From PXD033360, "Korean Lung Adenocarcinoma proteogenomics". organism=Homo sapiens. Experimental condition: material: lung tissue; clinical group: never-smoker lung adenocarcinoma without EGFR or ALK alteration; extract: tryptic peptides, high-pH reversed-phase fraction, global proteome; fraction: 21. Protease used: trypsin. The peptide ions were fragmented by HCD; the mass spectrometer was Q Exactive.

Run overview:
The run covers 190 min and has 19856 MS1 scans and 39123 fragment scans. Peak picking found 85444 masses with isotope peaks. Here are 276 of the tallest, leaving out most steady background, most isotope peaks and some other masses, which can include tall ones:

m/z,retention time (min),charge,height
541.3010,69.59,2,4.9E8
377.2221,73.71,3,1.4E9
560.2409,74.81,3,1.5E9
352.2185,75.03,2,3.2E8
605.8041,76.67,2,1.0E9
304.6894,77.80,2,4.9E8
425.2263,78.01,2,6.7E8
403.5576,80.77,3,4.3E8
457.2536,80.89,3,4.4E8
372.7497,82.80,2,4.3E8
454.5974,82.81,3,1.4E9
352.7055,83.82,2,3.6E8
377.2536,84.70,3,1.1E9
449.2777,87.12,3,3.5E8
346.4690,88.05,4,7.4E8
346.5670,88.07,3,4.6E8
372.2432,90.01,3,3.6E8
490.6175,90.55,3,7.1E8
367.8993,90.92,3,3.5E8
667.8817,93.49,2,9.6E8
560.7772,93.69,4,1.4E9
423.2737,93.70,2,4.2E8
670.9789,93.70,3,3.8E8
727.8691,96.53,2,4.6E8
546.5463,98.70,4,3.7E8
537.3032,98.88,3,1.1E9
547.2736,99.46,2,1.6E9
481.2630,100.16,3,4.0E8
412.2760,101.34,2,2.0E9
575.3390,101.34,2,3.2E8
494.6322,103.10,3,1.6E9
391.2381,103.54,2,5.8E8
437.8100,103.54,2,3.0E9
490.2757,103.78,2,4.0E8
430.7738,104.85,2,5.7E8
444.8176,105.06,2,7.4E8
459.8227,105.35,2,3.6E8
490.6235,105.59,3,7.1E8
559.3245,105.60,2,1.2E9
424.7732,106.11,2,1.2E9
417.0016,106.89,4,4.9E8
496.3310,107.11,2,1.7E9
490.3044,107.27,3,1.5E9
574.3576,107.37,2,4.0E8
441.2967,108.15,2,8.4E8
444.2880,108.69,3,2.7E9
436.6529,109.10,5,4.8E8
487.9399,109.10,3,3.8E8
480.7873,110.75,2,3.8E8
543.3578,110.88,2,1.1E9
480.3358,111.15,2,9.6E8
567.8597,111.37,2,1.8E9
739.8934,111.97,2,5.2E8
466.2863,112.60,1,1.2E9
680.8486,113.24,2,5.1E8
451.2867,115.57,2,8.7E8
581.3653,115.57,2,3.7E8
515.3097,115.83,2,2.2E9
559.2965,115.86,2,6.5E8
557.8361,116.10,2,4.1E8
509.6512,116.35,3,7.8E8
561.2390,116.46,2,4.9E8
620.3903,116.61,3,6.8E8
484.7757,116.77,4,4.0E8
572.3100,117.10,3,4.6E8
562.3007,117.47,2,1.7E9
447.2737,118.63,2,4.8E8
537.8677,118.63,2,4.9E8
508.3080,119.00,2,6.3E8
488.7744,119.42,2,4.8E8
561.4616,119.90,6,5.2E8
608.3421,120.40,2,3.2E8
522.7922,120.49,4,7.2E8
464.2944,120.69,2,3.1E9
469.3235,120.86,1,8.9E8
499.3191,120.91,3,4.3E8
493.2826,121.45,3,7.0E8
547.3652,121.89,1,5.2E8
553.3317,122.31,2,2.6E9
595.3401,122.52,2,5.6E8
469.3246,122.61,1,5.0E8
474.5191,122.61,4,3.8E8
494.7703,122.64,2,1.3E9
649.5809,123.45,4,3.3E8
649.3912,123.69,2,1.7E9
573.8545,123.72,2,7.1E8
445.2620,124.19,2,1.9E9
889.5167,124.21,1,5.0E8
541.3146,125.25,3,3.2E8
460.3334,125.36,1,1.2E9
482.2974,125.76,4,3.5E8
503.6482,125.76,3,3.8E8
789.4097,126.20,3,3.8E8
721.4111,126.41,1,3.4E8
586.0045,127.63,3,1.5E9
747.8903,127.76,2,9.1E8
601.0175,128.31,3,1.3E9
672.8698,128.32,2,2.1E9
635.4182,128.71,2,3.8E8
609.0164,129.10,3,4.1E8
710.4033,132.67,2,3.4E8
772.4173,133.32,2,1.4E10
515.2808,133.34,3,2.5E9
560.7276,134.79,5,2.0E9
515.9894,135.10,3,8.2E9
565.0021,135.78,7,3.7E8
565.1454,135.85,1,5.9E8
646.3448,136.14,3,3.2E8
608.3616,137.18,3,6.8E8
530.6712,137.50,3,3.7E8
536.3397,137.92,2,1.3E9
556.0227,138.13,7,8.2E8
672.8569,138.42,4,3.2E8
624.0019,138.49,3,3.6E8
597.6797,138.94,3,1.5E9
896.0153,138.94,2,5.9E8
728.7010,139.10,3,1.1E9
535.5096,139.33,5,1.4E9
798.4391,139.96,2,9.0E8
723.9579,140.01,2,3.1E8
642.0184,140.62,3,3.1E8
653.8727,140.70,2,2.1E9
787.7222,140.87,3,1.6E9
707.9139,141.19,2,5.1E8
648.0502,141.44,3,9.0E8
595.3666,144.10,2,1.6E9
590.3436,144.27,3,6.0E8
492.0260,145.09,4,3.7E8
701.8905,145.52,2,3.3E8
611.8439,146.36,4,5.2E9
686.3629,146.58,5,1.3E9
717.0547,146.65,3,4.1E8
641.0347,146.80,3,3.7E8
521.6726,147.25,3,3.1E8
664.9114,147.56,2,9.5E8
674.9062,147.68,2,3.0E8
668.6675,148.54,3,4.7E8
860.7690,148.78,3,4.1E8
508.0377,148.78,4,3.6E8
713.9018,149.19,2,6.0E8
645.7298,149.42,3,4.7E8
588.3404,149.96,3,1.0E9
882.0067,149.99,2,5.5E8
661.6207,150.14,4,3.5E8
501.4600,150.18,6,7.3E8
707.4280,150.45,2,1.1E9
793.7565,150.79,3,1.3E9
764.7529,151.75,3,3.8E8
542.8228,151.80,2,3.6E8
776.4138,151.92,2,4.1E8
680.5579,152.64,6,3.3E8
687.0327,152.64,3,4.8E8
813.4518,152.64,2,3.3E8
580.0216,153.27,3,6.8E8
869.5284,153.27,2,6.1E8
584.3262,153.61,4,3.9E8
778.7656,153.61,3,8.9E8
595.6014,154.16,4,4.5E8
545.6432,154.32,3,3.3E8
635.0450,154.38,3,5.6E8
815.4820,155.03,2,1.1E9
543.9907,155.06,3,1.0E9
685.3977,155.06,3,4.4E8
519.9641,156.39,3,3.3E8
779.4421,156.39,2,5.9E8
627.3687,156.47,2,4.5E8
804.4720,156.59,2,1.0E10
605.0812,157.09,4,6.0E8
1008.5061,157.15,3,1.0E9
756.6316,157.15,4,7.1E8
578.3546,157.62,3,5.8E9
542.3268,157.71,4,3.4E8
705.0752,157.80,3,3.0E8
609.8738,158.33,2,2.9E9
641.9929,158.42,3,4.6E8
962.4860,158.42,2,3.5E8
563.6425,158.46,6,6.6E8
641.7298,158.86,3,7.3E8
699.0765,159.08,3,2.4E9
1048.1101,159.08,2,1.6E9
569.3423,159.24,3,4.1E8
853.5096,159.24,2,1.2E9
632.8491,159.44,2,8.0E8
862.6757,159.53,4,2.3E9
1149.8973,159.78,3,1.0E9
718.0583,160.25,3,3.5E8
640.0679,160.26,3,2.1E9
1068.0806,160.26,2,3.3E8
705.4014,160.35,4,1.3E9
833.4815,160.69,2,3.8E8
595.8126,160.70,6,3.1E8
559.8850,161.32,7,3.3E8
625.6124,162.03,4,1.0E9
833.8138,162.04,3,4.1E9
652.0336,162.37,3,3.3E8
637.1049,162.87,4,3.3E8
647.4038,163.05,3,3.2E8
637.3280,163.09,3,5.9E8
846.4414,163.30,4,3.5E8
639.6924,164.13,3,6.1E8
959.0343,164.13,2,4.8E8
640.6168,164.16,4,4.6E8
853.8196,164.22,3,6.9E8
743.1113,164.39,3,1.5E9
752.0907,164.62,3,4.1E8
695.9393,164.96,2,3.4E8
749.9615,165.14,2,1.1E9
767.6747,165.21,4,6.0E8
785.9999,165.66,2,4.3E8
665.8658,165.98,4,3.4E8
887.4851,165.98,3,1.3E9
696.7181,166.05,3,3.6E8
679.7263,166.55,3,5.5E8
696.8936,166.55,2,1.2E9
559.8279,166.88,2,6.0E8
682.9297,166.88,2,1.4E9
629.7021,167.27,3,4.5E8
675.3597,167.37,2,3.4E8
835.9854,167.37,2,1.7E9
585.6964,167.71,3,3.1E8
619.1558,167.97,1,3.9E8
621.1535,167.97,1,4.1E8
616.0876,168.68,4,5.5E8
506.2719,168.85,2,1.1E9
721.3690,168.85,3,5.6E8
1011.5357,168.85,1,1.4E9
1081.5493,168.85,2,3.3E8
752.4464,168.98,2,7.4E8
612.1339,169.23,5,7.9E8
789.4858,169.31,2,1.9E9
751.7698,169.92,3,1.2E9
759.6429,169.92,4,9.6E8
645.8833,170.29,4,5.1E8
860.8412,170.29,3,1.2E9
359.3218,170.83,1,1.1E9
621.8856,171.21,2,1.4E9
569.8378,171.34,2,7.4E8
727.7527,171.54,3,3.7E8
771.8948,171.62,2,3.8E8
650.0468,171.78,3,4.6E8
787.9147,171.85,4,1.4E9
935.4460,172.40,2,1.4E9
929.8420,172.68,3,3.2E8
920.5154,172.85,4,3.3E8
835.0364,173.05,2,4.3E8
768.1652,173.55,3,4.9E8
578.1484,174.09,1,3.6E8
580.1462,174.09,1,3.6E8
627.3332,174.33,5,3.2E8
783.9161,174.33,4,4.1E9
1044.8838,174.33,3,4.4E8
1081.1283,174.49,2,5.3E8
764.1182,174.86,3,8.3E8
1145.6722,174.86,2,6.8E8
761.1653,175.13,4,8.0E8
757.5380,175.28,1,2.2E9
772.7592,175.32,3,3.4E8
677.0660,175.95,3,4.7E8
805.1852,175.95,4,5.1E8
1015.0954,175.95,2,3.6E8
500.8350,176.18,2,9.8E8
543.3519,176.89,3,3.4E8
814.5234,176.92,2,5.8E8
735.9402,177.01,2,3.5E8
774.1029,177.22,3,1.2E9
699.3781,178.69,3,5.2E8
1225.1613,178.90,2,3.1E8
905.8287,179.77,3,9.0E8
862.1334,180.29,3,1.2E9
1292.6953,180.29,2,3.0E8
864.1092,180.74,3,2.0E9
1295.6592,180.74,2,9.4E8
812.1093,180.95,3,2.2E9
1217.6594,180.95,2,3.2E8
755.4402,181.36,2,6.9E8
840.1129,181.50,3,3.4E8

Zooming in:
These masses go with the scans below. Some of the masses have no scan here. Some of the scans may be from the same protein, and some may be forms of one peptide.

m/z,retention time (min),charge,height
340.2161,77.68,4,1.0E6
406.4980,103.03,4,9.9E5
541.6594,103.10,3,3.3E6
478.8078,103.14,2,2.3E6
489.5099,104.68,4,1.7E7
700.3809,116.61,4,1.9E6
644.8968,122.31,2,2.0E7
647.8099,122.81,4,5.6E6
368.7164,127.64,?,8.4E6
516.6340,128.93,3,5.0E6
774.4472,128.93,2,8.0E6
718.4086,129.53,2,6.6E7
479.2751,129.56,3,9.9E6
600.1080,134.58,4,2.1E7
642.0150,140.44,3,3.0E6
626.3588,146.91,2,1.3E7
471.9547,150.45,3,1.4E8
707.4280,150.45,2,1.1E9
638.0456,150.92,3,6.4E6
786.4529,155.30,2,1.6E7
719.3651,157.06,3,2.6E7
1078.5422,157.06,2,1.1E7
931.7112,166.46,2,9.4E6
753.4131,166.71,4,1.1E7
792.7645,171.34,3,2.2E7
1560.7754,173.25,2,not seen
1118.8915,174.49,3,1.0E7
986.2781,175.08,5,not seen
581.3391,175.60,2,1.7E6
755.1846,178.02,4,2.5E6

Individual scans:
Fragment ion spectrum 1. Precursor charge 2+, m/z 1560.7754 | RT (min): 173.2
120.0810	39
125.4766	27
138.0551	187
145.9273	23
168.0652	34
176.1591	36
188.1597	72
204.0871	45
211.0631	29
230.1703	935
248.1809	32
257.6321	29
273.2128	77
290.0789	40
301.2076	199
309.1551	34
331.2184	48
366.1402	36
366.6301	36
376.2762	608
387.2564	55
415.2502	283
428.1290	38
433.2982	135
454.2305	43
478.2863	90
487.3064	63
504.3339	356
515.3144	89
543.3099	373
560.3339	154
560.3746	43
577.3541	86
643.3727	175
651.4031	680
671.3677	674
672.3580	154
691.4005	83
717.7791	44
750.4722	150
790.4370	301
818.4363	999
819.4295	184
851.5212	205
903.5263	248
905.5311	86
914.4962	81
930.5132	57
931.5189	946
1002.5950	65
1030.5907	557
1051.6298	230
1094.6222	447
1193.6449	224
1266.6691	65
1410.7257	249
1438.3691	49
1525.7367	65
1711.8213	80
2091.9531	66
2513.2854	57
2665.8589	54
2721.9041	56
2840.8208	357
Interpretation: [TMT6plex]-ANQQFLVYC[Carbamidomethyl]EIDGSGN[Deamidated]GWTVFQK[TMT6plex] (confidence 98%)
Peak assignments: 376.2762 -> y1, 504.3339 -> y2, 651.4031 -> y3, 750.4722 -> y4, 851.5212 -> y5, 1094.6222 -> y7, 1266.6691 -> y9, 1410.7257 -> y11, 1525.7367 -> y12, 301.2076 -> b1, 415.2502 -> b2, 543.3099 -> b3, 671.3677 -> b4, 818.4363 -> b5, 931.5189 -> b6, 1030.5907 -> b7, 1193.6449 -> b8, 487.3064 -> y2-NH3, 914.4962 -> b6-NH3, 273.2128 -> a1, 387.2564 -> a2, 515.3144 -> a3, 643.3727 -> a4, 790.4370 -> a5, 903.5263 -> a6, 1002.5950 -> a7, 290.0789 -> internal C[Carbamidomethyl]E, 120.0810 -> F immonium, 230.1703 -> whole tag

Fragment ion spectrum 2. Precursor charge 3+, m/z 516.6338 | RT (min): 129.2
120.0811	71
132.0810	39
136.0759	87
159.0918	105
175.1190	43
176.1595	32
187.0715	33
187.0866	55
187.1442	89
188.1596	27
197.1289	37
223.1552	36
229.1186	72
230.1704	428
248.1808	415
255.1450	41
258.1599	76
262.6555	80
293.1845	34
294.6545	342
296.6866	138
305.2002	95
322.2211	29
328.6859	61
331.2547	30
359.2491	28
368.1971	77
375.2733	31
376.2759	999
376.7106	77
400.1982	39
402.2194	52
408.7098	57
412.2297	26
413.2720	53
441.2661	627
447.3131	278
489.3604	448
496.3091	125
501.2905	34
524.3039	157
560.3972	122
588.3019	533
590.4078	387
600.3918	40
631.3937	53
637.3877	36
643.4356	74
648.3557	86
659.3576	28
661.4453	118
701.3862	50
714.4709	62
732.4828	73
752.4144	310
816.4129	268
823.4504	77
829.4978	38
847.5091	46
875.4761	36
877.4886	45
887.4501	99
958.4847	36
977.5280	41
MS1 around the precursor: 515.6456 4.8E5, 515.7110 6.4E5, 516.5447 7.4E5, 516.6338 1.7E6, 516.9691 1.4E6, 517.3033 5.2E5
Interpretation: [TMT6plex]-PNM[Oxidation]IDAATLK[TMT6plex] (confidence 99%)
Peak assignments: 376.2759 -> y1, 489.3604 -> y2, 590.4078 -> y3, 661.4453 -> y4, 732.4828 -> y5, 847.5091 -> y6, 441.2661 -> b2, 588.3019 -> b3, 701.3862 -> b4, 816.4129 -> b5, 887.4501 -> b6, 958.4847 -> b7, 359.2491 -> y1-NH3, 643.4356 -> y4-H2O, 322.2211 -> y4-H2O++, 714.4709 -> y5-H2O, 829.4978 -> y6-H2O, 524.3039 -> b3-CH4SO, 637.3877 -> b4-CH4SO, 752.4144 -> b5-CH4SO, 823.4504 -> b6-CH4SO, 413.2720 -> a2, 187.0715 -> internal DA, 229.1186 -> internal ID, 230.1704 -> whole tag

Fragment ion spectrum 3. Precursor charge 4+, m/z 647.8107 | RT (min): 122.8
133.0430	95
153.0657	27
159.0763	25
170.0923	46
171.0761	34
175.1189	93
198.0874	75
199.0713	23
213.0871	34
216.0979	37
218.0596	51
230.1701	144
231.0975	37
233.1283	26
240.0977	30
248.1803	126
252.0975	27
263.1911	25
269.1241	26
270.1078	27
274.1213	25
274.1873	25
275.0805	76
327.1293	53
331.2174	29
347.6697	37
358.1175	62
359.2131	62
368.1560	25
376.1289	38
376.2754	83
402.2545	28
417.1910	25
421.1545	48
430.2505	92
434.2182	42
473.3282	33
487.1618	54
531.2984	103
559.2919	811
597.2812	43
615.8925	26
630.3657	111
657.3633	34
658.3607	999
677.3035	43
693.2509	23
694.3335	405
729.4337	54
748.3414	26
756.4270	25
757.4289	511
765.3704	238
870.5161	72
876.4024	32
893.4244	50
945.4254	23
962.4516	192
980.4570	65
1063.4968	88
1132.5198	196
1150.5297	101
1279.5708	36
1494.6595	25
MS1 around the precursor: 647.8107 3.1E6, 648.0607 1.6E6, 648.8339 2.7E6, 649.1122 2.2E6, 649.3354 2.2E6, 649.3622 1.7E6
Interpretation: [TMT6plex]-EAEVVLC[Carbamidomethyl]GGTESM[Oxidation]SQAPYC[Carbamidomethyl]VR (confidence 90%)
Peak assignments: 175.1189 -> y1, 274.1873 -> y2, 434.2182 -> y3, 597.2812 -> y4, 694.3335 -> y5, 347.6697 -> y5++, 765.3704 -> y6, 893.4244 -> y7, 980.4570 -> y8, 359.2131 -> b1, 430.2505 -> b2, 559.2919 -> b3, 658.3607 -> b4, 757.4289 -> b5, 870.5161 -> b6, 417.1910 -> y3-NH3, 677.3035 -> y5-NH3, 748.3414 -> y6-NH3, 876.4024 -> y7-NH3, 962.4516 -> y8-H2O, 1063.4968 -> y9-CH4SO, 1150.5297 -> y10-CH4SO, 1279.5708 -> y11-CH4SO, 1494.6595 -> y14-CH4SO, 331.2174 -> a1, 402.2545 -> a2, 531.2984 -> a3, 630.3657 -> a4, 729.4337 -> a5, 159.0763 -> internal GT, 198.0874 -> internal SQ-H2O, 213.0871 -> internal TE-H2O, 216.0979 -> internal SQ, 218.0596 -> internal C[Carbamidomethyl]G, 231.0975 -> internal TE, 274.1213 -> internal LC[Carbamidomethyl], 275.0805 -> internal C[Carbamidomethyl]GG, 376.1289 -> internal C[Carbamidomethyl]GGT, 421.1545 -> internal PYC[Carbamidomethyl], 133.0430 -> C(cam) immonium, 230.1701 -> whole tag

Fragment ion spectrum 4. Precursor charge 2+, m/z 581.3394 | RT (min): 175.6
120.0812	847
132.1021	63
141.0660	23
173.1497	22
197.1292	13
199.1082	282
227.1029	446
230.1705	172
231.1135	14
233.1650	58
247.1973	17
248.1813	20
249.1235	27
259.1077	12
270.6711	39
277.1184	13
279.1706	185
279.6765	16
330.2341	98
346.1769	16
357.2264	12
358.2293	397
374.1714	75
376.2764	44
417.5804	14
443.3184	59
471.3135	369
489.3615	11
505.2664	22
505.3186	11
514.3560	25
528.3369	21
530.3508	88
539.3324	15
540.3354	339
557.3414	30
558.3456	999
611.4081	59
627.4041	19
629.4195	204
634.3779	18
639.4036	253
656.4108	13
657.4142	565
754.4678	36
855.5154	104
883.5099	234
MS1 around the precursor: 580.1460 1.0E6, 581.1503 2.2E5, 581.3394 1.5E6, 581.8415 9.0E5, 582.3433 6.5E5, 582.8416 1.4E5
Interpretation: [TMT6plex]-QLSVPEFI (confidence 99%)
Peak assignments: 132.1021 -> y1, 279.1706 -> y2, 505.2664 -> y4, 358.2293 -> b1, 471.3135 -> b2, 558.3456 -> b3, 657.4142 -> b4, 754.4678 -> b5, 883.5099 -> b6, 540.3354 -> b3-H2O, 639.4036 -> b4-H2O, 330.2341 -> a1, 443.3184 -> a2, 530.3508 -> a3, 629.4195 -> a4, 855.5154 -> a6, 197.1292 -> internal VP, 199.1082 -> internal PE-CO, 227.1029 -> internal PE, 249.1235 -> internal EF-CO, 259.1077 -> internal EF-H2O, 277.1184 -> internal EF, 374.1714 -> internal PEF, 120.0812 -> F immonium, 230.1705 -> whole tag

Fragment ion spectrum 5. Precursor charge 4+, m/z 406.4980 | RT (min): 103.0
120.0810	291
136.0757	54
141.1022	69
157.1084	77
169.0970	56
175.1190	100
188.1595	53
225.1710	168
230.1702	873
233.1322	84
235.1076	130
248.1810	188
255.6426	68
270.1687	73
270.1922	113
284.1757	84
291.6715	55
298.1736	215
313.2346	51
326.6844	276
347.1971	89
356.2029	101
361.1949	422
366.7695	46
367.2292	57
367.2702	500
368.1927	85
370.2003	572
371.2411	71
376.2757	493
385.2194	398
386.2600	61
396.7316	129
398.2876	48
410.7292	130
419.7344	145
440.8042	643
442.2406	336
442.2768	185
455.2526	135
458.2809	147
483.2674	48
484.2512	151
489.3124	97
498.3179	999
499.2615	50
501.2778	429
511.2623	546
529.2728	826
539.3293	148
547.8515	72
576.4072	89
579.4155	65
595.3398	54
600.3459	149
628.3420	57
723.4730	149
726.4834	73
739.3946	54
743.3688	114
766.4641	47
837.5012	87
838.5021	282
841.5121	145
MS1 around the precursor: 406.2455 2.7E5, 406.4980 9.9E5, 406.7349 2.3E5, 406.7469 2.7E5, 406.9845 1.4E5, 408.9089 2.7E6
Interpretation: RLDGSVDFK[TMT6plex]K[TMT6plex] (confidence 99%)
Peak assignments: 376.2757 -> y1, 367.2702 -> y2++, 440.8042 -> y3++, 498.3179 -> y4++, 547.8515 -> y5++, 270.1922 -> b2, 385.2194 -> b3, 442.2406 -> b4, 529.2728 -> b5, 628.3420 -> b6, 743.3688 -> b7, 489.3124 -> y4-H2O++, 368.1927 -> b3-NH3, 511.2623 -> b5-H2O, 501.2778 -> a5, 600.3459 -> a6, 120.0810 -> F immonium, 230.1702 -> whole tag

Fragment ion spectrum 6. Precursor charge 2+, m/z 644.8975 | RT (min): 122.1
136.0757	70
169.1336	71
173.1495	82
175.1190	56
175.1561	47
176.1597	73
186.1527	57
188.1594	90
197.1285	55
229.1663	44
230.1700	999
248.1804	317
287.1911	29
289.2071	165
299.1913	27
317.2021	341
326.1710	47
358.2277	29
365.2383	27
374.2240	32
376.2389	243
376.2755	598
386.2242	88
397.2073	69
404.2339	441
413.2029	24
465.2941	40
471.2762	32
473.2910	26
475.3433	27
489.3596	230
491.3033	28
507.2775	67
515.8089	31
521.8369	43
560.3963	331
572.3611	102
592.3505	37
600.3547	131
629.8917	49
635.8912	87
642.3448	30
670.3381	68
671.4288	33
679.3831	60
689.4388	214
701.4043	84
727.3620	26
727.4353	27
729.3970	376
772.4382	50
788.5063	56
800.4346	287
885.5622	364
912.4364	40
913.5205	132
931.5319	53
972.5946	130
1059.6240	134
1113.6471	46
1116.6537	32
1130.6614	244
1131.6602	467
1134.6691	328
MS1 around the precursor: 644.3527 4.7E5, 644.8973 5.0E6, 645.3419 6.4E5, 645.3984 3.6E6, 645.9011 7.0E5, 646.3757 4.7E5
Interpretation: [TMT6plex]-SSPVEALK[TMT6plex] (confidence 99%)
Peak assignments: 376.2755 -> y1, 489.3596 -> y2, 560.3963 -> y3, 689.4388 -> y4, 788.5063 -> y5, 885.5622 -> y6, 972.5946 -> y7, 317.2021 -> b1, 404.2339 -> b2, 600.3547 -> b4, 729.3970 -> b5, 800.4346 -> b6, 913.5205 -> b7, 671.4288 -> y4-H2O, 386.2242 -> b2-H2O, 289.2071 -> a1, 376.2389 -> a2, 473.2910 -> a3, 572.3611 -> a4, 701.4043 -> a5, 772.4382 -> a6, 635.8912 -> p-H2O++, 169.1336 -> internal PV-CO, 197.1285 -> internal PV, 326.1710 -> internal PVE, 397.2073 -> internal PVEA, 413.2029 -> internal SPVE, 230.1700 -> whole tag

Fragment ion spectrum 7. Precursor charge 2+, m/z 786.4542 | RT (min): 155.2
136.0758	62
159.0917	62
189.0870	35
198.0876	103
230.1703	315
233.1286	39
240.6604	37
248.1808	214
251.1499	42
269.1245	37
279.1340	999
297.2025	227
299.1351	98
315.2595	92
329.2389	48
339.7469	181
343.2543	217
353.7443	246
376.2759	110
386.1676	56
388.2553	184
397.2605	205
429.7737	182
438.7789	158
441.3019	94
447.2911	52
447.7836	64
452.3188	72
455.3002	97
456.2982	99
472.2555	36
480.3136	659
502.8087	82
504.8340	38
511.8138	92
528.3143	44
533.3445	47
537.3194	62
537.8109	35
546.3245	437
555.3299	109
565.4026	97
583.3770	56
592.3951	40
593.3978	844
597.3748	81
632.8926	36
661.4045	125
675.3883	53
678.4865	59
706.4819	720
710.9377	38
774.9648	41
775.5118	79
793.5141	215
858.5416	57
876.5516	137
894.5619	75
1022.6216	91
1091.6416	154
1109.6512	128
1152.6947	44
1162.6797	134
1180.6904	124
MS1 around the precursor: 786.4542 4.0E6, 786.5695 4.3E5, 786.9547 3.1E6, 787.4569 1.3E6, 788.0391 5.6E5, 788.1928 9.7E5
Interpretation: [TMT6plex]-IHLISTQSAIPY (confidence 99%)
Peak assignments: 279.1340 -> y2, 343.2543 -> b1, 480.3136 -> b2, 593.3978 -> b3, 706.4819 -> b4, 793.5141 -> b5, 894.5619 -> b6, 447.7836 -> b6++, 1022.6216 -> b7, 511.8138 -> b7++, 1109.6512 -> b8, 555.3299 -> b8++, 1180.6904 -> b9, 876.5516 -> b6-H2O, 438.7789 -> b6-H2O++, 502.8087 -> b7-H2O++, 1091.6416 -> b8-H2O, 546.3245 -> b8-H2O++, 1162.6797 -> b9-H2O, 315.2595 -> a1, 452.3188 -> a2, 565.4026 -> a3, 678.4865 -> a4, 1152.6947 -> a9, 189.0870 -> internal ST, 251.1499 -> internal HL, 136.0758 -> Y immonium, 230.1703 -> whole tag

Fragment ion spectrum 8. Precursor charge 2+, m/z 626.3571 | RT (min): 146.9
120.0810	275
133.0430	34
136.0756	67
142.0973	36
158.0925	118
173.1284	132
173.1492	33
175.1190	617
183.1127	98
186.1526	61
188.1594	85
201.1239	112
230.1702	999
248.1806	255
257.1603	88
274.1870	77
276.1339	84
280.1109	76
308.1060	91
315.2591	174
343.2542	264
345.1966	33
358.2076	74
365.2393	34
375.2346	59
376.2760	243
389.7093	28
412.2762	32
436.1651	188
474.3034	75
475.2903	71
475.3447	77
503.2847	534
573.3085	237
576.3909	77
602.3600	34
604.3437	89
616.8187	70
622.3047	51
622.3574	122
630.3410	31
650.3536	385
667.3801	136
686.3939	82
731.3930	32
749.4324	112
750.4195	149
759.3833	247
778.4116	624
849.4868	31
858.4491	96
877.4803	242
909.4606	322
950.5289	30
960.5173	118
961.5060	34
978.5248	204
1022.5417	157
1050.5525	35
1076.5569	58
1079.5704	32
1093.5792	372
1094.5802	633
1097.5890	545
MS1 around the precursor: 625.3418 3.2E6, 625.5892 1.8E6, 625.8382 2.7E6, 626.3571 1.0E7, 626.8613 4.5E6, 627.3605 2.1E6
Interpretation: [TMT6plex]-LC[Carbamidomethyl]FQVTVR (confidence 99%)
Peak assignments: 175.1190 -> y1, 274.1870 -> y2, 375.2346 -> y3, 474.3034 -> y4, 602.3600 -> y5, 749.4324 -> y6, 909.4606 -> y7, 343.2542 -> b1, 503.2847 -> b2, 650.3536 -> b3, 778.4116 -> b4, 877.4803 -> b5, 978.5248 -> b6, 158.0925 -> y1-NH3, 257.1603 -> y2-NH3, 358.2076 -> y3-NH3, 960.5173 -> b6-H2O, 961.5060 -> b6-NH3, 315.2591 -> a1, 475.2903 -> a2, 622.3574 -> a3, 750.4195 -> a4, 849.4868 -> a5, 950.5289 -> a6, 173.1284 -> internal VT-CO, 183.1127 -> internal VT-H2O, 201.1239 -> internal VT, 276.1339 -> internal FQ, 280.1109 -> internal C[Carbamidomethyl]F-CO, 308.1060 -> internal C[Carbamidomethyl]F, 436.1651 -> internal C[Carbamidomethyl]FQ, 120.0810 -> F immonium, 133.0430 -> C(cam) immonium, 230.1702 -> whole tag

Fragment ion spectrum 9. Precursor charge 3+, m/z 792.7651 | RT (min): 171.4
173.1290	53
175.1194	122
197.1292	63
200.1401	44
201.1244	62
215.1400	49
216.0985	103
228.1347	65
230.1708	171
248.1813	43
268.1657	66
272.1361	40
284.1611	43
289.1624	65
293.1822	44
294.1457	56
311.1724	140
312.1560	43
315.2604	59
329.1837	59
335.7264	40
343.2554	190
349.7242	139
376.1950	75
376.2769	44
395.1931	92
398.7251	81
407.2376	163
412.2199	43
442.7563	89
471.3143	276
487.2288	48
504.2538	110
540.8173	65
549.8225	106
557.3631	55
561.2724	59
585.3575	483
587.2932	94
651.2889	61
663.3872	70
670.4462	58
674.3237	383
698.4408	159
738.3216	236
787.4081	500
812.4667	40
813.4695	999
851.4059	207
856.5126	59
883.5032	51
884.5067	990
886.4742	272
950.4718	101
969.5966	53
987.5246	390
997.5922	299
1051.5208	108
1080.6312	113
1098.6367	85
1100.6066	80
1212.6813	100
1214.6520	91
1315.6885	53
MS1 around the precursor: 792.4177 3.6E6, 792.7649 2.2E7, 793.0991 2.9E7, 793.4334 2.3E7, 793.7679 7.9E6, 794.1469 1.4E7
Interpretation: [TMT6plex]-LQNLDALTNLTVLSM[Oxidation]QSNR (confidence 99%)
Peak assignments: 175.1194 -> y1, 289.1624 -> y2, 376.1950 -> y3, 504.2538 -> y4, 651.2889 -> y5, 738.3216 -> y6, 851.4059 -> y7, 950.4718 -> y8, 1051.5208 -> y9, 343.2554 -> b1, 471.3143 -> b2, 585.3575 -> b3, 698.4408 -> b4, 813.4695 -> b5, 884.5067 -> b6, 997.5922 -> b7, 1098.6367 -> b8, 1212.6813 -> b9, 272.1361 -> y2-NH3, 487.2288 -> y4-NH3, 587.2932 -> y5-CH4SO, 674.3237 -> y6-CH4SO, 787.4081 -> y7-CH4SO, 886.4742 -> y8-CH4SO, 987.5246 -> y9-CH4SO, 1100.6066 -> y10-CH4SO, 1214.6520 -> y11-CH4SO, 1080.6312 -> b8-H2O, 315.2604 -> a1, 557.3631 -> a3, 670.4462 -> a4, 856.5126 -> a6, 969.5966 -> a7, 173.1290 -> internal TV-CO, 197.1292 -> internal LT-H2O, 200.1401 -> internal NL-CO, 201.1244 -> internal TV, 215.1400 -> internal LT, 216.0985 -> internal TN, 228.1347 -> internal NL, 311.1724 -> internal LTN-H2O, 329.1837 -> internal LTN, 230.1708 -> whole tag

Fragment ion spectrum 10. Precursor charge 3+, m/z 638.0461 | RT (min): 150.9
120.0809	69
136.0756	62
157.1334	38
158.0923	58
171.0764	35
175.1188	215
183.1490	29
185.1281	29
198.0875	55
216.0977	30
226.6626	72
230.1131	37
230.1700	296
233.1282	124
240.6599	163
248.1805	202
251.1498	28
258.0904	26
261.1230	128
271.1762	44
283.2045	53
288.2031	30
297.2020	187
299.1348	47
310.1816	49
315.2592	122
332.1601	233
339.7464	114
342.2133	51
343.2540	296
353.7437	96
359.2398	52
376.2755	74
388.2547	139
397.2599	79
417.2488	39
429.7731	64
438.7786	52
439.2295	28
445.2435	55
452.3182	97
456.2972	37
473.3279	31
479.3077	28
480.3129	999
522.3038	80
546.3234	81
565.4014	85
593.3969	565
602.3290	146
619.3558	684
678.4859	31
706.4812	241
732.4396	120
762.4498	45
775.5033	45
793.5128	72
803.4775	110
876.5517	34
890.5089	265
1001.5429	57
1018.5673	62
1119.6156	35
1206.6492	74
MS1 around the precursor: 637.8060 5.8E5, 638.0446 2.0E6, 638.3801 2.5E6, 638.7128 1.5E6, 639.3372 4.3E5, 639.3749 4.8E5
Relative to scan 7, the neutral mass is about 340.22 Da heavier. The peaks in common include that scan's b1, b2, b3, b4 and b5. Moved by the same mass: scan 7's y2 to 619.3558 (y5 here).
Interpretation: [TMT6plex]-IHLISTQSAIPYALR (confidence 99%)
Peak assignments: 175.1188 -> y1, 288.2031 -> y2, 359.2398 -> y3, 522.3038 -> y4, 619.3558 -> y5, 310.1816 -> y5++, 732.4396 -> y6, 803.4775 -> y7, 890.5089 -> y8, 1018.5673 -> y9, 1119.6156 -> y10, 1206.6492 -> y11, 343.2540 -> b1, 480.3129 -> b2, 240.6599 -> b2++, 593.3969 -> b3, 297.2020 -> b3++, 706.4812 -> b4, 353.7437 -> b4++, 793.5128 -> b5, 397.2599 -> b5++, 158.0923 -> y1-NH3, 271.1762 -> y2-NH3, 342.2133 -> y3-NH3, 602.3290 -> y5-NH3, 1001.5429 -> y9-NH3, 775.5033 -> b5-H2O, 388.2547 -> b5-H2O++, 876.5517 -> b6-H2O, 438.7786 -> b6-H2O++, 546.3234 -> b8-H2O++, 315.2592 -> a1, 452.3182 -> a2, 565.4014 -> a3, 678.4859 -> a4, 157.1334 -> internal AI-CO, 185.1281 -> internal AI, 198.0875 -> internal QS-H2O, 216.0977 -> internal QS, 230.1131 -> internal TQ, 233.1282 -> internal PY-CO, 251.1498 -> internal HL, 261.1230 -> internal PY, 332.1601 -> internal PYA, 445.2435 -> internal AIPY, 136.0756 -> Y immonium, 230.1700 -> whole tag

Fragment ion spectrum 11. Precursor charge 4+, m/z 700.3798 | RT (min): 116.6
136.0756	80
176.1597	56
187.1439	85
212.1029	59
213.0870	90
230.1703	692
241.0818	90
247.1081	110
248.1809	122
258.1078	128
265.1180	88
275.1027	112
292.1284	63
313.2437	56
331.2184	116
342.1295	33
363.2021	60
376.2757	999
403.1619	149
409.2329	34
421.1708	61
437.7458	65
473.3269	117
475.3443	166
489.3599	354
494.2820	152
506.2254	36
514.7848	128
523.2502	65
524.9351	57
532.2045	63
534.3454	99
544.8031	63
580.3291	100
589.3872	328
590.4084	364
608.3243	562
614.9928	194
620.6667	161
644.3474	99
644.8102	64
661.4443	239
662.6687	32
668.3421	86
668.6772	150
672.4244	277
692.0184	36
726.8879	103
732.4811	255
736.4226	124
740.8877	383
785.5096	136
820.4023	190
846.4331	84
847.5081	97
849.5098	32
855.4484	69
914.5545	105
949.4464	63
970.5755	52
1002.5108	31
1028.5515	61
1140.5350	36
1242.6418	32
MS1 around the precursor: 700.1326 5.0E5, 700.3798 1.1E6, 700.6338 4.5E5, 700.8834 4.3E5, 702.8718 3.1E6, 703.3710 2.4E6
Compared with scan 2, the neutral mass is about 1250.61 Da heavier. Recurring here: that scan's y1, y2, y3, y4, y5 and y6.
Interpretation: [TMT6plex]-TYNPDESSK[TMT6plex]PNM[Oxidation]IDAATLK[TMT6plex] (confidence 98%)
Peak assignments: 376.2757 -> y1, 489.3599 -> y2, 590.4084 -> y3, 661.4443 -> y4, 732.4811 -> y5, 847.5081 -> y6, 331.2184 -> b1, 494.2820 -> b2, 608.3243 -> b3, 820.4023 -> b5, 949.4464 -> b6, 740.8877 -> b9++, 846.4331 -> b11++, 580.3291 -> a3, 212.1029 -> internal NP, 213.0870 -> internal PD, 258.1078 -> internal DAA, 342.1295 -> internal PDE, 136.0756 -> Y immonium, 230.1703 -> whole tag

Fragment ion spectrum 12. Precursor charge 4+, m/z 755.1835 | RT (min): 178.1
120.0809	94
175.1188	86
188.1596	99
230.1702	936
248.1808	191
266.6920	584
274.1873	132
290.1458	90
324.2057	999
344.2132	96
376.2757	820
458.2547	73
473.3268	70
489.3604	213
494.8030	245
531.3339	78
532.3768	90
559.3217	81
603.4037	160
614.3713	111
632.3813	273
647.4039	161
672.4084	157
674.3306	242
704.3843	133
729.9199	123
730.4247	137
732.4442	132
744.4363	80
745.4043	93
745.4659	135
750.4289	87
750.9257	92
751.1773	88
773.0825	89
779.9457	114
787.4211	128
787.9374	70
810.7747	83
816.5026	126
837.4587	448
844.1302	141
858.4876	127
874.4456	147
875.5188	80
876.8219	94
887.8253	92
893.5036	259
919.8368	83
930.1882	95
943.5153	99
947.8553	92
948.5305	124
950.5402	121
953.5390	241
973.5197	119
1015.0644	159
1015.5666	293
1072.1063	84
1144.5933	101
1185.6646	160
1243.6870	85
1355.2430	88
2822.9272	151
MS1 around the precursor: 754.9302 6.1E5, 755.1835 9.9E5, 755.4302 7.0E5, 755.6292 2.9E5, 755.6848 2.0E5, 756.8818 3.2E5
Interpretation: [TMT6plex]-NNSELSVLK[TMT6plex]DDILEILDDRK[TMT6plex] at M+1 (confidence 99%)
Peak assignments: 376.2757 -> y1, 532.3768 -> y2, 266.6920 -> y2++, 647.4039 -> y3, 324.2057 -> y3++, 875.5188 -> y5, 494.8030 -> y6++, 559.3217 -> y7++, 672.4084 -> y9++, 729.9199 -> y10++, 344.2132 -> b1, 458.2547 -> b2, 674.3306 -> b4, 787.4211 -> b5, 874.4456 -> b6, 973.5197 -> b7, 779.9457 -> b10++, 837.4587 -> b11++, 950.5402 -> b13++, 1015.0644 -> b14++, 1185.6646 -> b17++, 745.4043 -> y4-NH3, 858.4876 -> y5-NH3, 750.4289 -> p-H2O++++, 230.1702 -> whole tag, 730.4247 -> y10++ isotope, 1015.5666 -> b14++ isotope

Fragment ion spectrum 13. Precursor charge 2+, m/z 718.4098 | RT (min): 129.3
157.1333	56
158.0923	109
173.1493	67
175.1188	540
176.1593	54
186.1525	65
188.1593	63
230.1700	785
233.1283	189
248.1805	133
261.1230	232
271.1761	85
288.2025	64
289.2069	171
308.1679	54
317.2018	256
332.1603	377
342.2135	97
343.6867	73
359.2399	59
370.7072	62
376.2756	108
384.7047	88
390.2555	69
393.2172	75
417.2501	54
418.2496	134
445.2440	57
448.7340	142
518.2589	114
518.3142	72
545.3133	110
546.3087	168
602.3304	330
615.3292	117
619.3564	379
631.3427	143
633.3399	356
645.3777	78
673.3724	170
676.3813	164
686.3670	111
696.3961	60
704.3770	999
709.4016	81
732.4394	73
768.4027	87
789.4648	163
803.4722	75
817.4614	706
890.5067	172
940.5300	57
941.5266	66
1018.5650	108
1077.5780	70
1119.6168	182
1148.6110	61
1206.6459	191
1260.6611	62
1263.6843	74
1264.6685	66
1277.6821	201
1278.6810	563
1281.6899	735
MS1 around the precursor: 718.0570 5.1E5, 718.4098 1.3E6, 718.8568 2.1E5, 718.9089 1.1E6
Against scan 10, the neutral mass is about 476.31 Da lighter. Recurring here: scan 10's y2, y3, y5, y6, y7, y8, y9 and y10. Moved by the same mass: that scan's b5 to 317.2018 (b1 here).
Interpretation: [TMT6plex]-STQSAIPYALR (confidence 99%)
Peak assignments: 175.1188 -> y1, 288.2025 -> y2, 359.2399 -> y3, 619.3564 -> y5, 732.4394 -> y6, 803.4722 -> y7, 890.5067 -> y8, 1018.5650 -> y9, 1119.6168 -> y10, 317.2018 -> b1, 418.2496 -> b2, 546.3087 -> b3, 633.3399 -> b4, 704.3770 -> b5, 817.4614 -> b6, 1077.5780 -> b8, 1148.6110 -> b9, 158.0923 -> y1-NH3, 271.1761 -> y2-NH3, 342.2135 -> y3-NH3, 602.3304 -> y5-NH3, 615.3292 -> b4-H2O, 686.3670 -> b5-H2O, 289.2069 -> a1, 390.2555 -> a2, 518.3142 -> a3, 676.3813 -> a5, 789.4648 -> a6, 709.4016 -> p-H2O++, 233.1283 -> internal PY-CO, 261.1230 -> internal PY, 332.1603 -> internal PYA, 445.2440 -> internal AIPY, 230.1700 -> whole tag

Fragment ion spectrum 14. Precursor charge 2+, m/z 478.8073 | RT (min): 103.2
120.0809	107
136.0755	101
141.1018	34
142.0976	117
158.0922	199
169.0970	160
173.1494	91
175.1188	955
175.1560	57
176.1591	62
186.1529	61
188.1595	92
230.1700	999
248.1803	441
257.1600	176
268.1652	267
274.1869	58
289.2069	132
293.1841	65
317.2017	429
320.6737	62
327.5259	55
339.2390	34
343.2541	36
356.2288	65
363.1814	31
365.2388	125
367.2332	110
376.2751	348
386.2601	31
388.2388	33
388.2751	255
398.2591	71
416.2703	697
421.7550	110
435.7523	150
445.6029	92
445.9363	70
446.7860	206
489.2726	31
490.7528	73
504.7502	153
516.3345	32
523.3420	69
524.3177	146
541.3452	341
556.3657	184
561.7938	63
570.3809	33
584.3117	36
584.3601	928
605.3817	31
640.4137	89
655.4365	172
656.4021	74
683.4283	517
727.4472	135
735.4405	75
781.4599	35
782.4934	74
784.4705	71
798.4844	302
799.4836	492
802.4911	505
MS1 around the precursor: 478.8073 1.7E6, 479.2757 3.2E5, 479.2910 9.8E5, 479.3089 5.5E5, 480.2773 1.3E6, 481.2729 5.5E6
Interpretation: [TMT6plex]-SVPAVVR (confidence 98%)
Peak assignments: 175.1188 -> y1, 274.1869 -> y2, 541.3452 -> y5, 640.4137 -> y6, 317.2017 -> b1, 416.2703 -> b2, 584.3601 -> b4, 683.4283 -> b5, 782.4934 -> b6, 158.0922 -> y1-NH3, 257.1600 -> y2-NH3, 356.2288 -> y3-NH3, 524.3177 -> y5-NH3, 398.2591 -> b2-H2O, 289.2069 -> a1, 388.2751 -> a2, 556.3657 -> a4, 655.4365 -> a5, 141.1018 -> internal PA-CO, 169.0970 -> internal PA, 268.1652 -> internal VPA, 367.2332 -> internal VPAV, 230.1700 -> whole tag

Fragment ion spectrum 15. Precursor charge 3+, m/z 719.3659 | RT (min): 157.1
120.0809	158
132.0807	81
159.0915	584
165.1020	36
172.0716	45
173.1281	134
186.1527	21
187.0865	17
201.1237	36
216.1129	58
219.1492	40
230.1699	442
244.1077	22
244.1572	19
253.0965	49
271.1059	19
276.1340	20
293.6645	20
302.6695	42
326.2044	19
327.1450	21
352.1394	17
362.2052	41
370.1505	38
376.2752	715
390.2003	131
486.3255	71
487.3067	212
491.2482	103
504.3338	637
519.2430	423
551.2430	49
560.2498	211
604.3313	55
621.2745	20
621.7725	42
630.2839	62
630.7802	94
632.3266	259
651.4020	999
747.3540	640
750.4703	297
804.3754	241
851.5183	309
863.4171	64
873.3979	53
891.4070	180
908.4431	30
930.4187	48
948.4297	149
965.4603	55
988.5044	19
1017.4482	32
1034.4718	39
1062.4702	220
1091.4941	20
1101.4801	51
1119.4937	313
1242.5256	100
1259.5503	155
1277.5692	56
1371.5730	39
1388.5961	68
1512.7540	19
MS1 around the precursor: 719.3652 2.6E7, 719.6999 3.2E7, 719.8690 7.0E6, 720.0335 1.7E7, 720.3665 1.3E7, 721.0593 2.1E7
Against scan 1, this peptide measures about 964.46 Da lighter. The peaks in common include scan 1's y1, y2, y3, y4 and y5.
Interpretation: [TMT6plex]-C[Carbamidomethyl]EIDGSGNGWTVFQK[TMT6plex] (confidence 99%)
Peak assignments: 376.2752 -> y1, 504.3338 -> y2, 651.4020 -> y3, 326.2044 -> y3++, 750.4703 -> y4, 851.5183 -> y5, 390.2003 -> b1, 519.2430 -> b2, 632.3266 -> b3, 747.3540 -> b4, 804.3754 -> b5, 891.4070 -> b6, 948.4297 -> b7, 1062.4702 -> b8, 1119.4937 -> b9, 486.3255 -> y2-H2O, 487.3067 -> y2-NH3, 244.1572 -> y2-NH3++, 873.3979 -> b6-H2O, 930.4187 -> b7-H2O, 1101.4801 -> b9-H2O, 362.2052 -> a1, 491.2482 -> a2, 604.3313 -> a3, 863.4171 -> a6, 1034.4718 -> a8, 1091.4941 -> a9, 172.0716 -> internal GN, 173.1281 -> internal TV-CO, 201.1237 -> internal TV, 216.1129 -> internal GW-CO, 244.1077 -> internal GW, 276.1340 -> internal FQ, 120.0809 -> F immonium, 159.0915 -> W immonium, 230.1699 -> whole tag

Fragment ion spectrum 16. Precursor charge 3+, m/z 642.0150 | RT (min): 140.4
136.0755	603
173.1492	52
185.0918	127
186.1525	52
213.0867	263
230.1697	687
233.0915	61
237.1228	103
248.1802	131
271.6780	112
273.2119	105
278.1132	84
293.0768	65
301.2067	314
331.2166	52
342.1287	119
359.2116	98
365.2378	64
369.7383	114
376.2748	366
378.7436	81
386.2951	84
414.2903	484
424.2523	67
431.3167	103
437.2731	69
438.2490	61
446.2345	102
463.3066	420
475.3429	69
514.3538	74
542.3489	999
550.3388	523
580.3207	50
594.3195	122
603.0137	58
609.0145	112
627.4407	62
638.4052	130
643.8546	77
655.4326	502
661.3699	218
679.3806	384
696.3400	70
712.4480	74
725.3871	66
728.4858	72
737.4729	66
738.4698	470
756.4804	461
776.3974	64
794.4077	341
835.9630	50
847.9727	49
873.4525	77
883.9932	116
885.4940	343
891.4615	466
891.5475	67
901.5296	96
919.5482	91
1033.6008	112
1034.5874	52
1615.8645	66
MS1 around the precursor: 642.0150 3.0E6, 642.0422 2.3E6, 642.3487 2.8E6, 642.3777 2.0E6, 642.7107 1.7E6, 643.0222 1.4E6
Interpretation: [TMT6plex]-AIQLTYNPDESSK[TMT6plex] (confidence 90%)
Peak assignments: 376.2748 -> y1, 463.3066 -> y2, 550.3388 -> y3, 679.3806 -> y4, 794.4077 -> y5, 891.4615 -> y6, 446.2345 -> y6++, 301.2067 -> b1, 414.2903 -> b2, 542.3489 -> b3, 655.4326 -> b4, 756.4804 -> b5, 919.5482 -> b6, 661.3699 -> y4-H2O, 776.3974 -> y5-H2O, 873.4525 -> y6-H2O, 638.4052 -> b4-NH3, 738.4698 -> b5-H2O, 901.5296 -> b6-H2O, 273.2119 -> a1, 386.2951 -> a2, 514.3538 -> a3, 627.4407 -> a4, 728.4858 -> a5, 891.5475 -> a6, 185.0918 -> internal PD-CO, 213.0867 -> internal PD, 278.1132 -> internal YN, 342.1287 -> internal PDE, 136.0755 -> Y immonium, 230.1697 -> whole tag

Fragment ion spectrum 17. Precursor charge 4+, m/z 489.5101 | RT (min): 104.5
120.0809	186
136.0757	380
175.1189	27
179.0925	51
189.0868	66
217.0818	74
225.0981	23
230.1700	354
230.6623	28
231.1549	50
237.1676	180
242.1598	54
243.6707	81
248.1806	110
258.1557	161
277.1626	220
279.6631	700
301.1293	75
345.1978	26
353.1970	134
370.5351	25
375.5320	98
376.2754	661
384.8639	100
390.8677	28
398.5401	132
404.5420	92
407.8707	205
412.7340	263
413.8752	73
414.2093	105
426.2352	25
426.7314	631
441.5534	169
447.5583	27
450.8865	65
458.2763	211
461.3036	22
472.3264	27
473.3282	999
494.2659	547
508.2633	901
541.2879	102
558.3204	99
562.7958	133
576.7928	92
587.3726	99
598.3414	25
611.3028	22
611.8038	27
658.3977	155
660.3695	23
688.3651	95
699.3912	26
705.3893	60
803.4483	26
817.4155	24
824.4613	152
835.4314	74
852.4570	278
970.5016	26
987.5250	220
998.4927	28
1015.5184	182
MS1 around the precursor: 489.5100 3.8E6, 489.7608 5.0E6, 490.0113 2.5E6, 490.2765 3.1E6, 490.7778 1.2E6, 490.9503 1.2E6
Interpretation: [TMT6plex]-RGDFFYHSENPK[TMT6plex] (confidence 99%)
Peak assignments: 376.2754 -> y1, 473.3282 -> y2, 237.1676 -> y2++, 587.3726 -> y3, 803.4483 -> y5, 558.3204 -> b3, 279.6631 -> b3++, 705.3893 -> b4, 353.1970 -> b4++, 852.4570 -> b5, 426.7314 -> b5++, 1015.5184 -> b6, 508.2633 -> b6++, 576.7928 -> b7++, 384.8639 -> b7+++, 413.8752 -> b8+++, 699.3912 -> y4-NH3, 541.2879 -> b3-NH3, 688.3651 -> b4-NH3, 835.4314 -> b5-NH3, 998.4927 -> b6-NH3, 611.3028 -> b8-H2O++, 824.4613 -> a5, 987.5250 -> a6, 189.0868 -> internal SE-CO, 217.0818 -> internal SE, 225.0981 -> internal HS, 301.1293 -> internal YH, 120.0809 -> F immonium, 136.0757 -> Y immonium, 230.1700 -> whole tag, 414.2093 -> b8+++ isotope, 611.8038 -> b8-H2O++ isotope

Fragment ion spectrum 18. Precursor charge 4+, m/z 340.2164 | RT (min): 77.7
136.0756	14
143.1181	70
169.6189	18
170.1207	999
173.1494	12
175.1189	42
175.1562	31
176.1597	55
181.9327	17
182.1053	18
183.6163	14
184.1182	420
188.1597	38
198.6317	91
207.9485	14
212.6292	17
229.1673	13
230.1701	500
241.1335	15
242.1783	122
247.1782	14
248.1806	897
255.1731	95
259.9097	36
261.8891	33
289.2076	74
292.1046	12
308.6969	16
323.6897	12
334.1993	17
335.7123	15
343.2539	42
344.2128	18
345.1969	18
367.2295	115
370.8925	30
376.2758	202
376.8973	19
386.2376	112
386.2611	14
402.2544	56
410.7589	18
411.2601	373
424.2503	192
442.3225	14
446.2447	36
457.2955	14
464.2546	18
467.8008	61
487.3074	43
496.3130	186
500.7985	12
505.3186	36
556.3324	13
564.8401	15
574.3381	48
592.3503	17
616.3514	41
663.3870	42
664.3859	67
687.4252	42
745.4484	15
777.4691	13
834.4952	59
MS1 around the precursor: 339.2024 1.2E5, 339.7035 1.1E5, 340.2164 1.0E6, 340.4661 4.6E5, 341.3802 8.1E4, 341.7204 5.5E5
Interpretation: [TMT6plex]-HGFNLLAK[TMT6plex] (confidence 30%) or [TMT6plex]-LNPAAREK[TMT6plex] at M+1 (confidence 25%) or none of these (confidence 45%)
The fragments do not clearly separate these candidates.
Peak assignments (best match): 376.2758 -> y1, 467.8008 -> y6++, 496.3130 -> y7++, 367.2295 -> b1, 184.1182 -> b1++, 424.2503 -> b2, 212.6292 -> b2++, 335.7123 -> p-H2O++++, 230.1701 -> whole tag

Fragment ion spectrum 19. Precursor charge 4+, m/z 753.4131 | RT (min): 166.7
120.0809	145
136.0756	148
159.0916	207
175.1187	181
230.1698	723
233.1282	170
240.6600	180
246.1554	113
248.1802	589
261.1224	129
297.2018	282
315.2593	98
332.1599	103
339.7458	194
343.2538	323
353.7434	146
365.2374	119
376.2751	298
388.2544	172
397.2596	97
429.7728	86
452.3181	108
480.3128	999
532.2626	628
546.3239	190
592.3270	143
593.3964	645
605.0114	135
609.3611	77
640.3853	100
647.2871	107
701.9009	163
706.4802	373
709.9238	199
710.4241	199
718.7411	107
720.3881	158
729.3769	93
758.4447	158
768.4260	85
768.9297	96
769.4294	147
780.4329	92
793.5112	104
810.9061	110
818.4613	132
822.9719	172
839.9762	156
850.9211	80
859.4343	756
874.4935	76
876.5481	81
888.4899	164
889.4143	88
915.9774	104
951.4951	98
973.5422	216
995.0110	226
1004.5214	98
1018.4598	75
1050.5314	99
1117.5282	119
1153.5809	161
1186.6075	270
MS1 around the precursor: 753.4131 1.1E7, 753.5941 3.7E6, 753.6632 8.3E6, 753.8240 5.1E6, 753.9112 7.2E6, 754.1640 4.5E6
Relative to scan 10, the neutral mass is about 1098.51 Da heavier. Recurring here: scan 10's b2++, b3, b3++, b4, b4++, b5, b5++ and y1. Shifted by that mass, divided by the ion's charge: that scan's y5++ to 859.4343 (y14++ here).
Interpretation: [TMT6plex]-IHLISTQSAIPYALRVELEDWNGR (confidence 99%)
Peak assignments: 175.1187 -> y1, 532.2626 -> y4, 647.2871 -> y5, 889.4143 -> y7, 1018.4598 -> y8, 1117.5282 -> y9, 729.3769 -> y12++, 810.9061 -> y13++, 859.4343 -> y14++, 915.9774 -> y15++, 951.4951 -> y16++, 995.0110 -> y17++, 343.2538 -> b1, 480.3128 -> b2, 240.6600 -> b2++, 593.3964 -> b3, 297.2018 -> b3++, 706.4802 -> b4, 353.7434 -> b4++, 793.5112 -> b5, 397.2596 -> b5++, 850.9211 -> y14-NH3++, 1050.5314 -> y18-NH3++, 388.2544 -> b5-H2O++, 876.5481 -> b6-H2O, 546.3239 -> b8-H2O++, 768.9297 -> b12-NH3++, 315.2593 -> a1, 452.3181 -> a2, 233.1282 -> internal PY-CO, 261.1224 -> internal PY, 332.1599 -> internal PYA, 136.0756 -> Y immonium, 159.0916 -> W immonium, 230.1698 -> whole tag, 769.4294 -> b12-NH3++ isotope

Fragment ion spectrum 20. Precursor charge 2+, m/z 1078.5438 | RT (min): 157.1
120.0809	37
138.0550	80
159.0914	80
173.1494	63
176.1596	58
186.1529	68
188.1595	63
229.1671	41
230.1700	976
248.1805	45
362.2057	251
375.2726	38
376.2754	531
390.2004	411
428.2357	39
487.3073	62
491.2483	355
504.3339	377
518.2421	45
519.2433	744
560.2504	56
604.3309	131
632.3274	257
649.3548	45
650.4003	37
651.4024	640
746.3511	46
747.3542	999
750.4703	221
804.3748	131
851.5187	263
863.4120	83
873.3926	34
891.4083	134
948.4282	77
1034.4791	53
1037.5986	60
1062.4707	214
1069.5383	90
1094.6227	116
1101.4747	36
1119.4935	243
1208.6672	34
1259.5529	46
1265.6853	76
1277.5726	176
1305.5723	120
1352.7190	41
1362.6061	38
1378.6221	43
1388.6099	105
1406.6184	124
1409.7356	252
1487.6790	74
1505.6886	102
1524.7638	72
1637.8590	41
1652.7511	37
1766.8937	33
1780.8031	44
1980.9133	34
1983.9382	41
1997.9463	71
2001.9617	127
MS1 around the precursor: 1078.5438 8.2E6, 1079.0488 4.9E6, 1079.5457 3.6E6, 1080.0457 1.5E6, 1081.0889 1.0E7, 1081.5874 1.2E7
The same neutral mass as scan 15, in a different charge state and at about the same time. Shared peaks include that scan's b7, b8, b9, y1, y2, y3, y4 and y5.
Interpretation: [TMT6plex]-C[Carbamidomethyl]EIDGSGNGWTVFQK[TMT6plex] (confidence 99%)
Peak assignments: 376.2754 -> y1, 504.3339 -> y2, 651.4024 -> y3, 750.4703 -> y4, 851.5187 -> y5, 1037.5986 -> y6, 1094.6227 -> y7, 1208.6672 -> y8, 1265.6853 -> y9, 1352.7190 -> y10, 1409.7356 -> y11, 1524.7638 -> y12, 1637.8590 -> y13, 1766.8937 -> y14, 390.2004 -> b1, 519.2433 -> b2, 632.3274 -> b3, 747.3542 -> b4, 804.3748 -> b5, 891.4083 -> b6, 948.4282 -> b7, 1062.4707 -> b8, 1119.4935 -> b9, 1305.5723 -> b10, 1406.6184 -> b11, 1505.6886 -> b12, 1652.7511 -> b13, 1780.8031 -> b14, 487.3073 -> y2-NH3, 873.3926 -> b6-H2O, 1101.4747 -> b9-H2O, 1388.6099 -> b11-H2O, 1487.6790 -> b12-H2O, 362.2057 -> a1, 491.2483 -> a2, 604.3309 -> a3, 863.4120 -> a6, 1034.4791 -> a8, 1277.5726 -> a10, 1378.6221 -> a11, 1069.5383 -> p-H2O++, 120.0809 -> F immonium, 159.0914 -> W immonium, 230.1700 -> whole tag

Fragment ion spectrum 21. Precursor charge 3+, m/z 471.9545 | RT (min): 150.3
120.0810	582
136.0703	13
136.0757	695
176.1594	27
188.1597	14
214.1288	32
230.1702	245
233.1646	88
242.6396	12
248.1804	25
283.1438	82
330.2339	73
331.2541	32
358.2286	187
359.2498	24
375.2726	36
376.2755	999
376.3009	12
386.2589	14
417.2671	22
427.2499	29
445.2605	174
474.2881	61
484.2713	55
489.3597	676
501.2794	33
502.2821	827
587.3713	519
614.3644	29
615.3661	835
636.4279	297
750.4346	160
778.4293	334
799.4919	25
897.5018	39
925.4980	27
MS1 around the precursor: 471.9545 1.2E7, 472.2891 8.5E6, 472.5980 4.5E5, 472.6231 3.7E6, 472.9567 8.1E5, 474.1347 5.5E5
Interpretation: [TMT6plex]-QSGLYFIK[TMT6plex] (confidence 99%)
Peak assignments: 376.2755 -> y1, 489.3597 -> y2, 636.4279 -> y3, 799.4919 -> y4, 358.2286 -> b1, 445.2605 -> b2, 502.2821 -> b3, 615.3661 -> b4, 778.4293 -> b5, 925.4980 -> b6, 359.2498 -> y1-NH3, 427.2499 -> b2-H2O, 484.2713 -> b3-H2O, 330.2339 -> a1, 417.2671 -> a2, 474.2881 -> a3, 587.3713 -> a4, 750.4346 -> a5, 897.5018 -> a6, 120.0810 -> F immonium, 136.0757 -> Y immonium, 230.1702 -> whole tag

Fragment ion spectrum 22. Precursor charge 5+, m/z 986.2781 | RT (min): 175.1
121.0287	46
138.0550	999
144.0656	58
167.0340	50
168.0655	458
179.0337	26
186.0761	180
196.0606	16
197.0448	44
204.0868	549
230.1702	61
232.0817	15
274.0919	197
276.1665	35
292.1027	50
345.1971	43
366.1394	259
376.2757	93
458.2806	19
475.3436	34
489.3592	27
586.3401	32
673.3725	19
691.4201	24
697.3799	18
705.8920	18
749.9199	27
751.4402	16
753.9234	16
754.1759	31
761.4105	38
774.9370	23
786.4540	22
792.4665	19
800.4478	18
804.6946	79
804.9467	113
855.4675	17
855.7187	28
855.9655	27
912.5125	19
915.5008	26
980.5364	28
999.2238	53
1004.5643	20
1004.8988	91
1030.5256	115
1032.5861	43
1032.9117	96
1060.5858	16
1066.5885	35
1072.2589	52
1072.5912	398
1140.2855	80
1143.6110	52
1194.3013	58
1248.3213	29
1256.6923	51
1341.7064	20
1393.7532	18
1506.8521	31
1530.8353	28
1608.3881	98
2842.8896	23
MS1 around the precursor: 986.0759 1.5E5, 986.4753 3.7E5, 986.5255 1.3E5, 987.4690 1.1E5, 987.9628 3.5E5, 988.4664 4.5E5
Interpretation: [TMT6plex]-DLQSLEDILHQVEN[Glycan:HexNAc4Hex5NeuAc1]K[TMT6plex]TSEVK[TMT6plex] at M+1 (confidence 90%)
Peak assignments: 376.2757 -> y1, 475.3436 -> y2, 691.4201 -> y4, 792.4665 -> y5, 345.1971 -> b1, 458.2806 -> b2, 586.3401 -> b3, 673.3725 -> b4, 786.4540 -> b5, 915.5008 -> b6, 1030.5256 -> b7, 1143.6110 -> b8, 1256.6923 -> b9, 1393.7532 -> b10, 697.3799 -> b10++, 761.4105 -> b11++, 138.0550 -> ox HexNAc fragment, 144.0656 -> ox HexNAc fragment, 168.0655 -> ox HexNAc-2H2O, 186.0761 -> ox HexNAc-H2O, 204.0868 -> ox HexNAc, 274.0919 -> ox NeuAc-H2O, 292.1027 -> ox NeuAc, 366.1394 -> ox HexHexNAc, 753.9234 -> Y0++++, 804.6946 -> Y1++++, 855.4675 -> Y2++++, 1004.8988 -> Y0+++, 1072.5912 -> Y1+++, 1140.2855 -> Y2+++, 1194.3013 -> Y3+++, 1248.3213 -> Y4+++, 1506.8521 -> Y0++, 1608.3881 -> Y1++, 230.1702 -> whole tag, 754.1759 -> Y0++++ isotope, 804.9467 -> Y1++++ isotope, 855.7187 -> Y2++++ isotope, 855.9655 -> Y2++++ 2nd isotope

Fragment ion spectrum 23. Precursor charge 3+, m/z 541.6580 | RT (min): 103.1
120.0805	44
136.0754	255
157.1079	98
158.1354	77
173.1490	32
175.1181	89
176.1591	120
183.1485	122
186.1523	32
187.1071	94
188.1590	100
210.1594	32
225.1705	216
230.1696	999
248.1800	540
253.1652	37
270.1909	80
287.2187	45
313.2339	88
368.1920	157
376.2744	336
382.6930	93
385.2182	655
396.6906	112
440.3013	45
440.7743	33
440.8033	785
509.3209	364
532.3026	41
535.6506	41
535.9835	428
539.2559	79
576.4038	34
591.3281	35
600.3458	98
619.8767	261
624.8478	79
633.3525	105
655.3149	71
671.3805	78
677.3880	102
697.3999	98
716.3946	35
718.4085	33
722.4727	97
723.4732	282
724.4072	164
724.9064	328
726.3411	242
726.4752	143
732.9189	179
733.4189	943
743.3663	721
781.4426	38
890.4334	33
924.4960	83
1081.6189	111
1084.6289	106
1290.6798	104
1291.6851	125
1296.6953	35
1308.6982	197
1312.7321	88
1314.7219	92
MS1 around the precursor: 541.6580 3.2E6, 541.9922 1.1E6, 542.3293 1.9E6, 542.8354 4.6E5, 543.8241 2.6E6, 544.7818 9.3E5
The same neutral mass as scan 5, in a different charge state and at about the same time. The peaks in common include that scan's b2, b3, b7, y1 and y3++.
Interpretation: RLDGSVDFK[TMT6plex]K[TMT6plex] (confidence 98%)
Peak assignments: 376.2744 -> y1, 440.8033 -> y3++, 619.8767 -> y7++, 677.3880 -> y8++, 270.1909 -> b2, 385.2182 -> b3, 743.3663 -> b7, 890.4334 -> b8, 253.1652 -> b2-NH3, 368.1920 -> b3-NH3, 726.3411 -> b7-NH3, 535.6506 -> p-H2O+++, 535.9835 -> p-NH3+++, 120.0805 -> F immonium, 230.1696 -> whole tag

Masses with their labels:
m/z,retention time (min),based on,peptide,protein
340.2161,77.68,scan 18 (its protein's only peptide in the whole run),[TMT6plex]-HGFNLLAK[TMT6plex] (only a guess),"EPS8, if the peptide is right (rests on one peptide)"
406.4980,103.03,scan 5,RLDGSVDFK[TMT6plex]K[TMT6plex],FGG
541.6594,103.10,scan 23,RLDGSVDFK[TMT6plex]K[TMT6plex],FGG
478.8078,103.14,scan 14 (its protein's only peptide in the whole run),[TMT6plex]-SVPAVVR,TDRD7 (rests on one peptide)
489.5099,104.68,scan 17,[TMT6plex]-RGDFFYHSENPK[TMT6plex],TMEM43
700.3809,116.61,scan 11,[TMT6plex]-TYNPDESSK[TMT6plex]PNM[Oxidation]IDAATLK[TMT6plex],FGG
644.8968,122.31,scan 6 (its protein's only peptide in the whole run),[TMT6plex]-SSPVEALK[TMT6plex],CIAPIN1 (rests on one peptide)
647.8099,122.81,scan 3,[TMT6plex]-EAEVVLC[Carbamidomethyl]GGTESM[Oxidation]SQAPYC[Carbamidomethyl]VR,ACAA2
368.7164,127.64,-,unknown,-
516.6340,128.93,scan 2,[TMT6plex]-PNM[Oxidation]IDAATLK[TMT6plex],FGG
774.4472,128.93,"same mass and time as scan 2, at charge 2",[TMT6plex]-PNM[Oxidation]IDAATLK[TMT6plex],FGG
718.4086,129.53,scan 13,[TMT6plex]-STQSAIPYALR,FGG
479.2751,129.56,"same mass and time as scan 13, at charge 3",[TMT6plex]-STQSAIPYALR,FGG
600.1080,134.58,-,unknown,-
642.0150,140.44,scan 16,[TMT6plex]-AIQLTYNPDESSK[TMT6plex],FGG
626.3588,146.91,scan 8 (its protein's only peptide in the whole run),[TMT6plex]-LC[Carbamidomethyl]FQVTVR,RELA (rests on one peptide)
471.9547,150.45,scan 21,[TMT6plex]-QSGLYFIK[TMT6plex],FGG
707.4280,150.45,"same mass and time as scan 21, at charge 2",[TMT6plex]-QSGLYFIK[TMT6plex],FGG
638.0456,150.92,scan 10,[TMT6plex]-IHLISTQSAIPYALR,FGG
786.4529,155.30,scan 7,[TMT6plex]-IHLISTQSAIPY,FGG
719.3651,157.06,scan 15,[TMT6plex]-C[Carbamidomethyl]EIDGSGNGWTVFQK[TMT6plex],FGG
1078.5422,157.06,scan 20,[TMT6plex]-C[Carbamidomethyl]EIDGSGNGWTVFQK[TMT6plex],FGG
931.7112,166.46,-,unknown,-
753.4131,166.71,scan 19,[TMT6plex]-IHLISTQSAIPYALRVELEDWNGR,FGG
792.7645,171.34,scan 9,[TMT6plex]-LQNLDALTNLTVLSM[Oxidation]QSNR,PPP1R7
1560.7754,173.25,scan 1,[TMT6plex]-ANQQFLVYC[Carbamidomethyl]EIDGSGN[Deamidated]GWTVFQK[TMT6plex],FGG
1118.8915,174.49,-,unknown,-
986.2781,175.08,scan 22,[TMT6plex]-DLQSLEDILHQVEN[Glycan:HexNAc4Hex5NeuAc1]K[TMT6plex]TSEVK[TMT6plex] at M+1,FGG
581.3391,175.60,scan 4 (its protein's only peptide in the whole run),[TMT6plex]-QLSVPEFI,SDF4 (rests on one peptide)
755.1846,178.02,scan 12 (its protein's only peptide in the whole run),[TMT6plex]-NNSELSVLK[TMT6plex]DDILEILDDRK[TMT6plex] at M+1,EPS8 (rests on one peptide)

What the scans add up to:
- Scans 1, 2, 5, 7, 10, 11, 13, 15, 16, 19, 20, 21, 22 and 23: 12 peptides of Fibrinogen gamma chain (FGG, P02679). These scans cover residues 65-84, 89-111, 189-196, 200-232 and 259-282 of its 453 residues.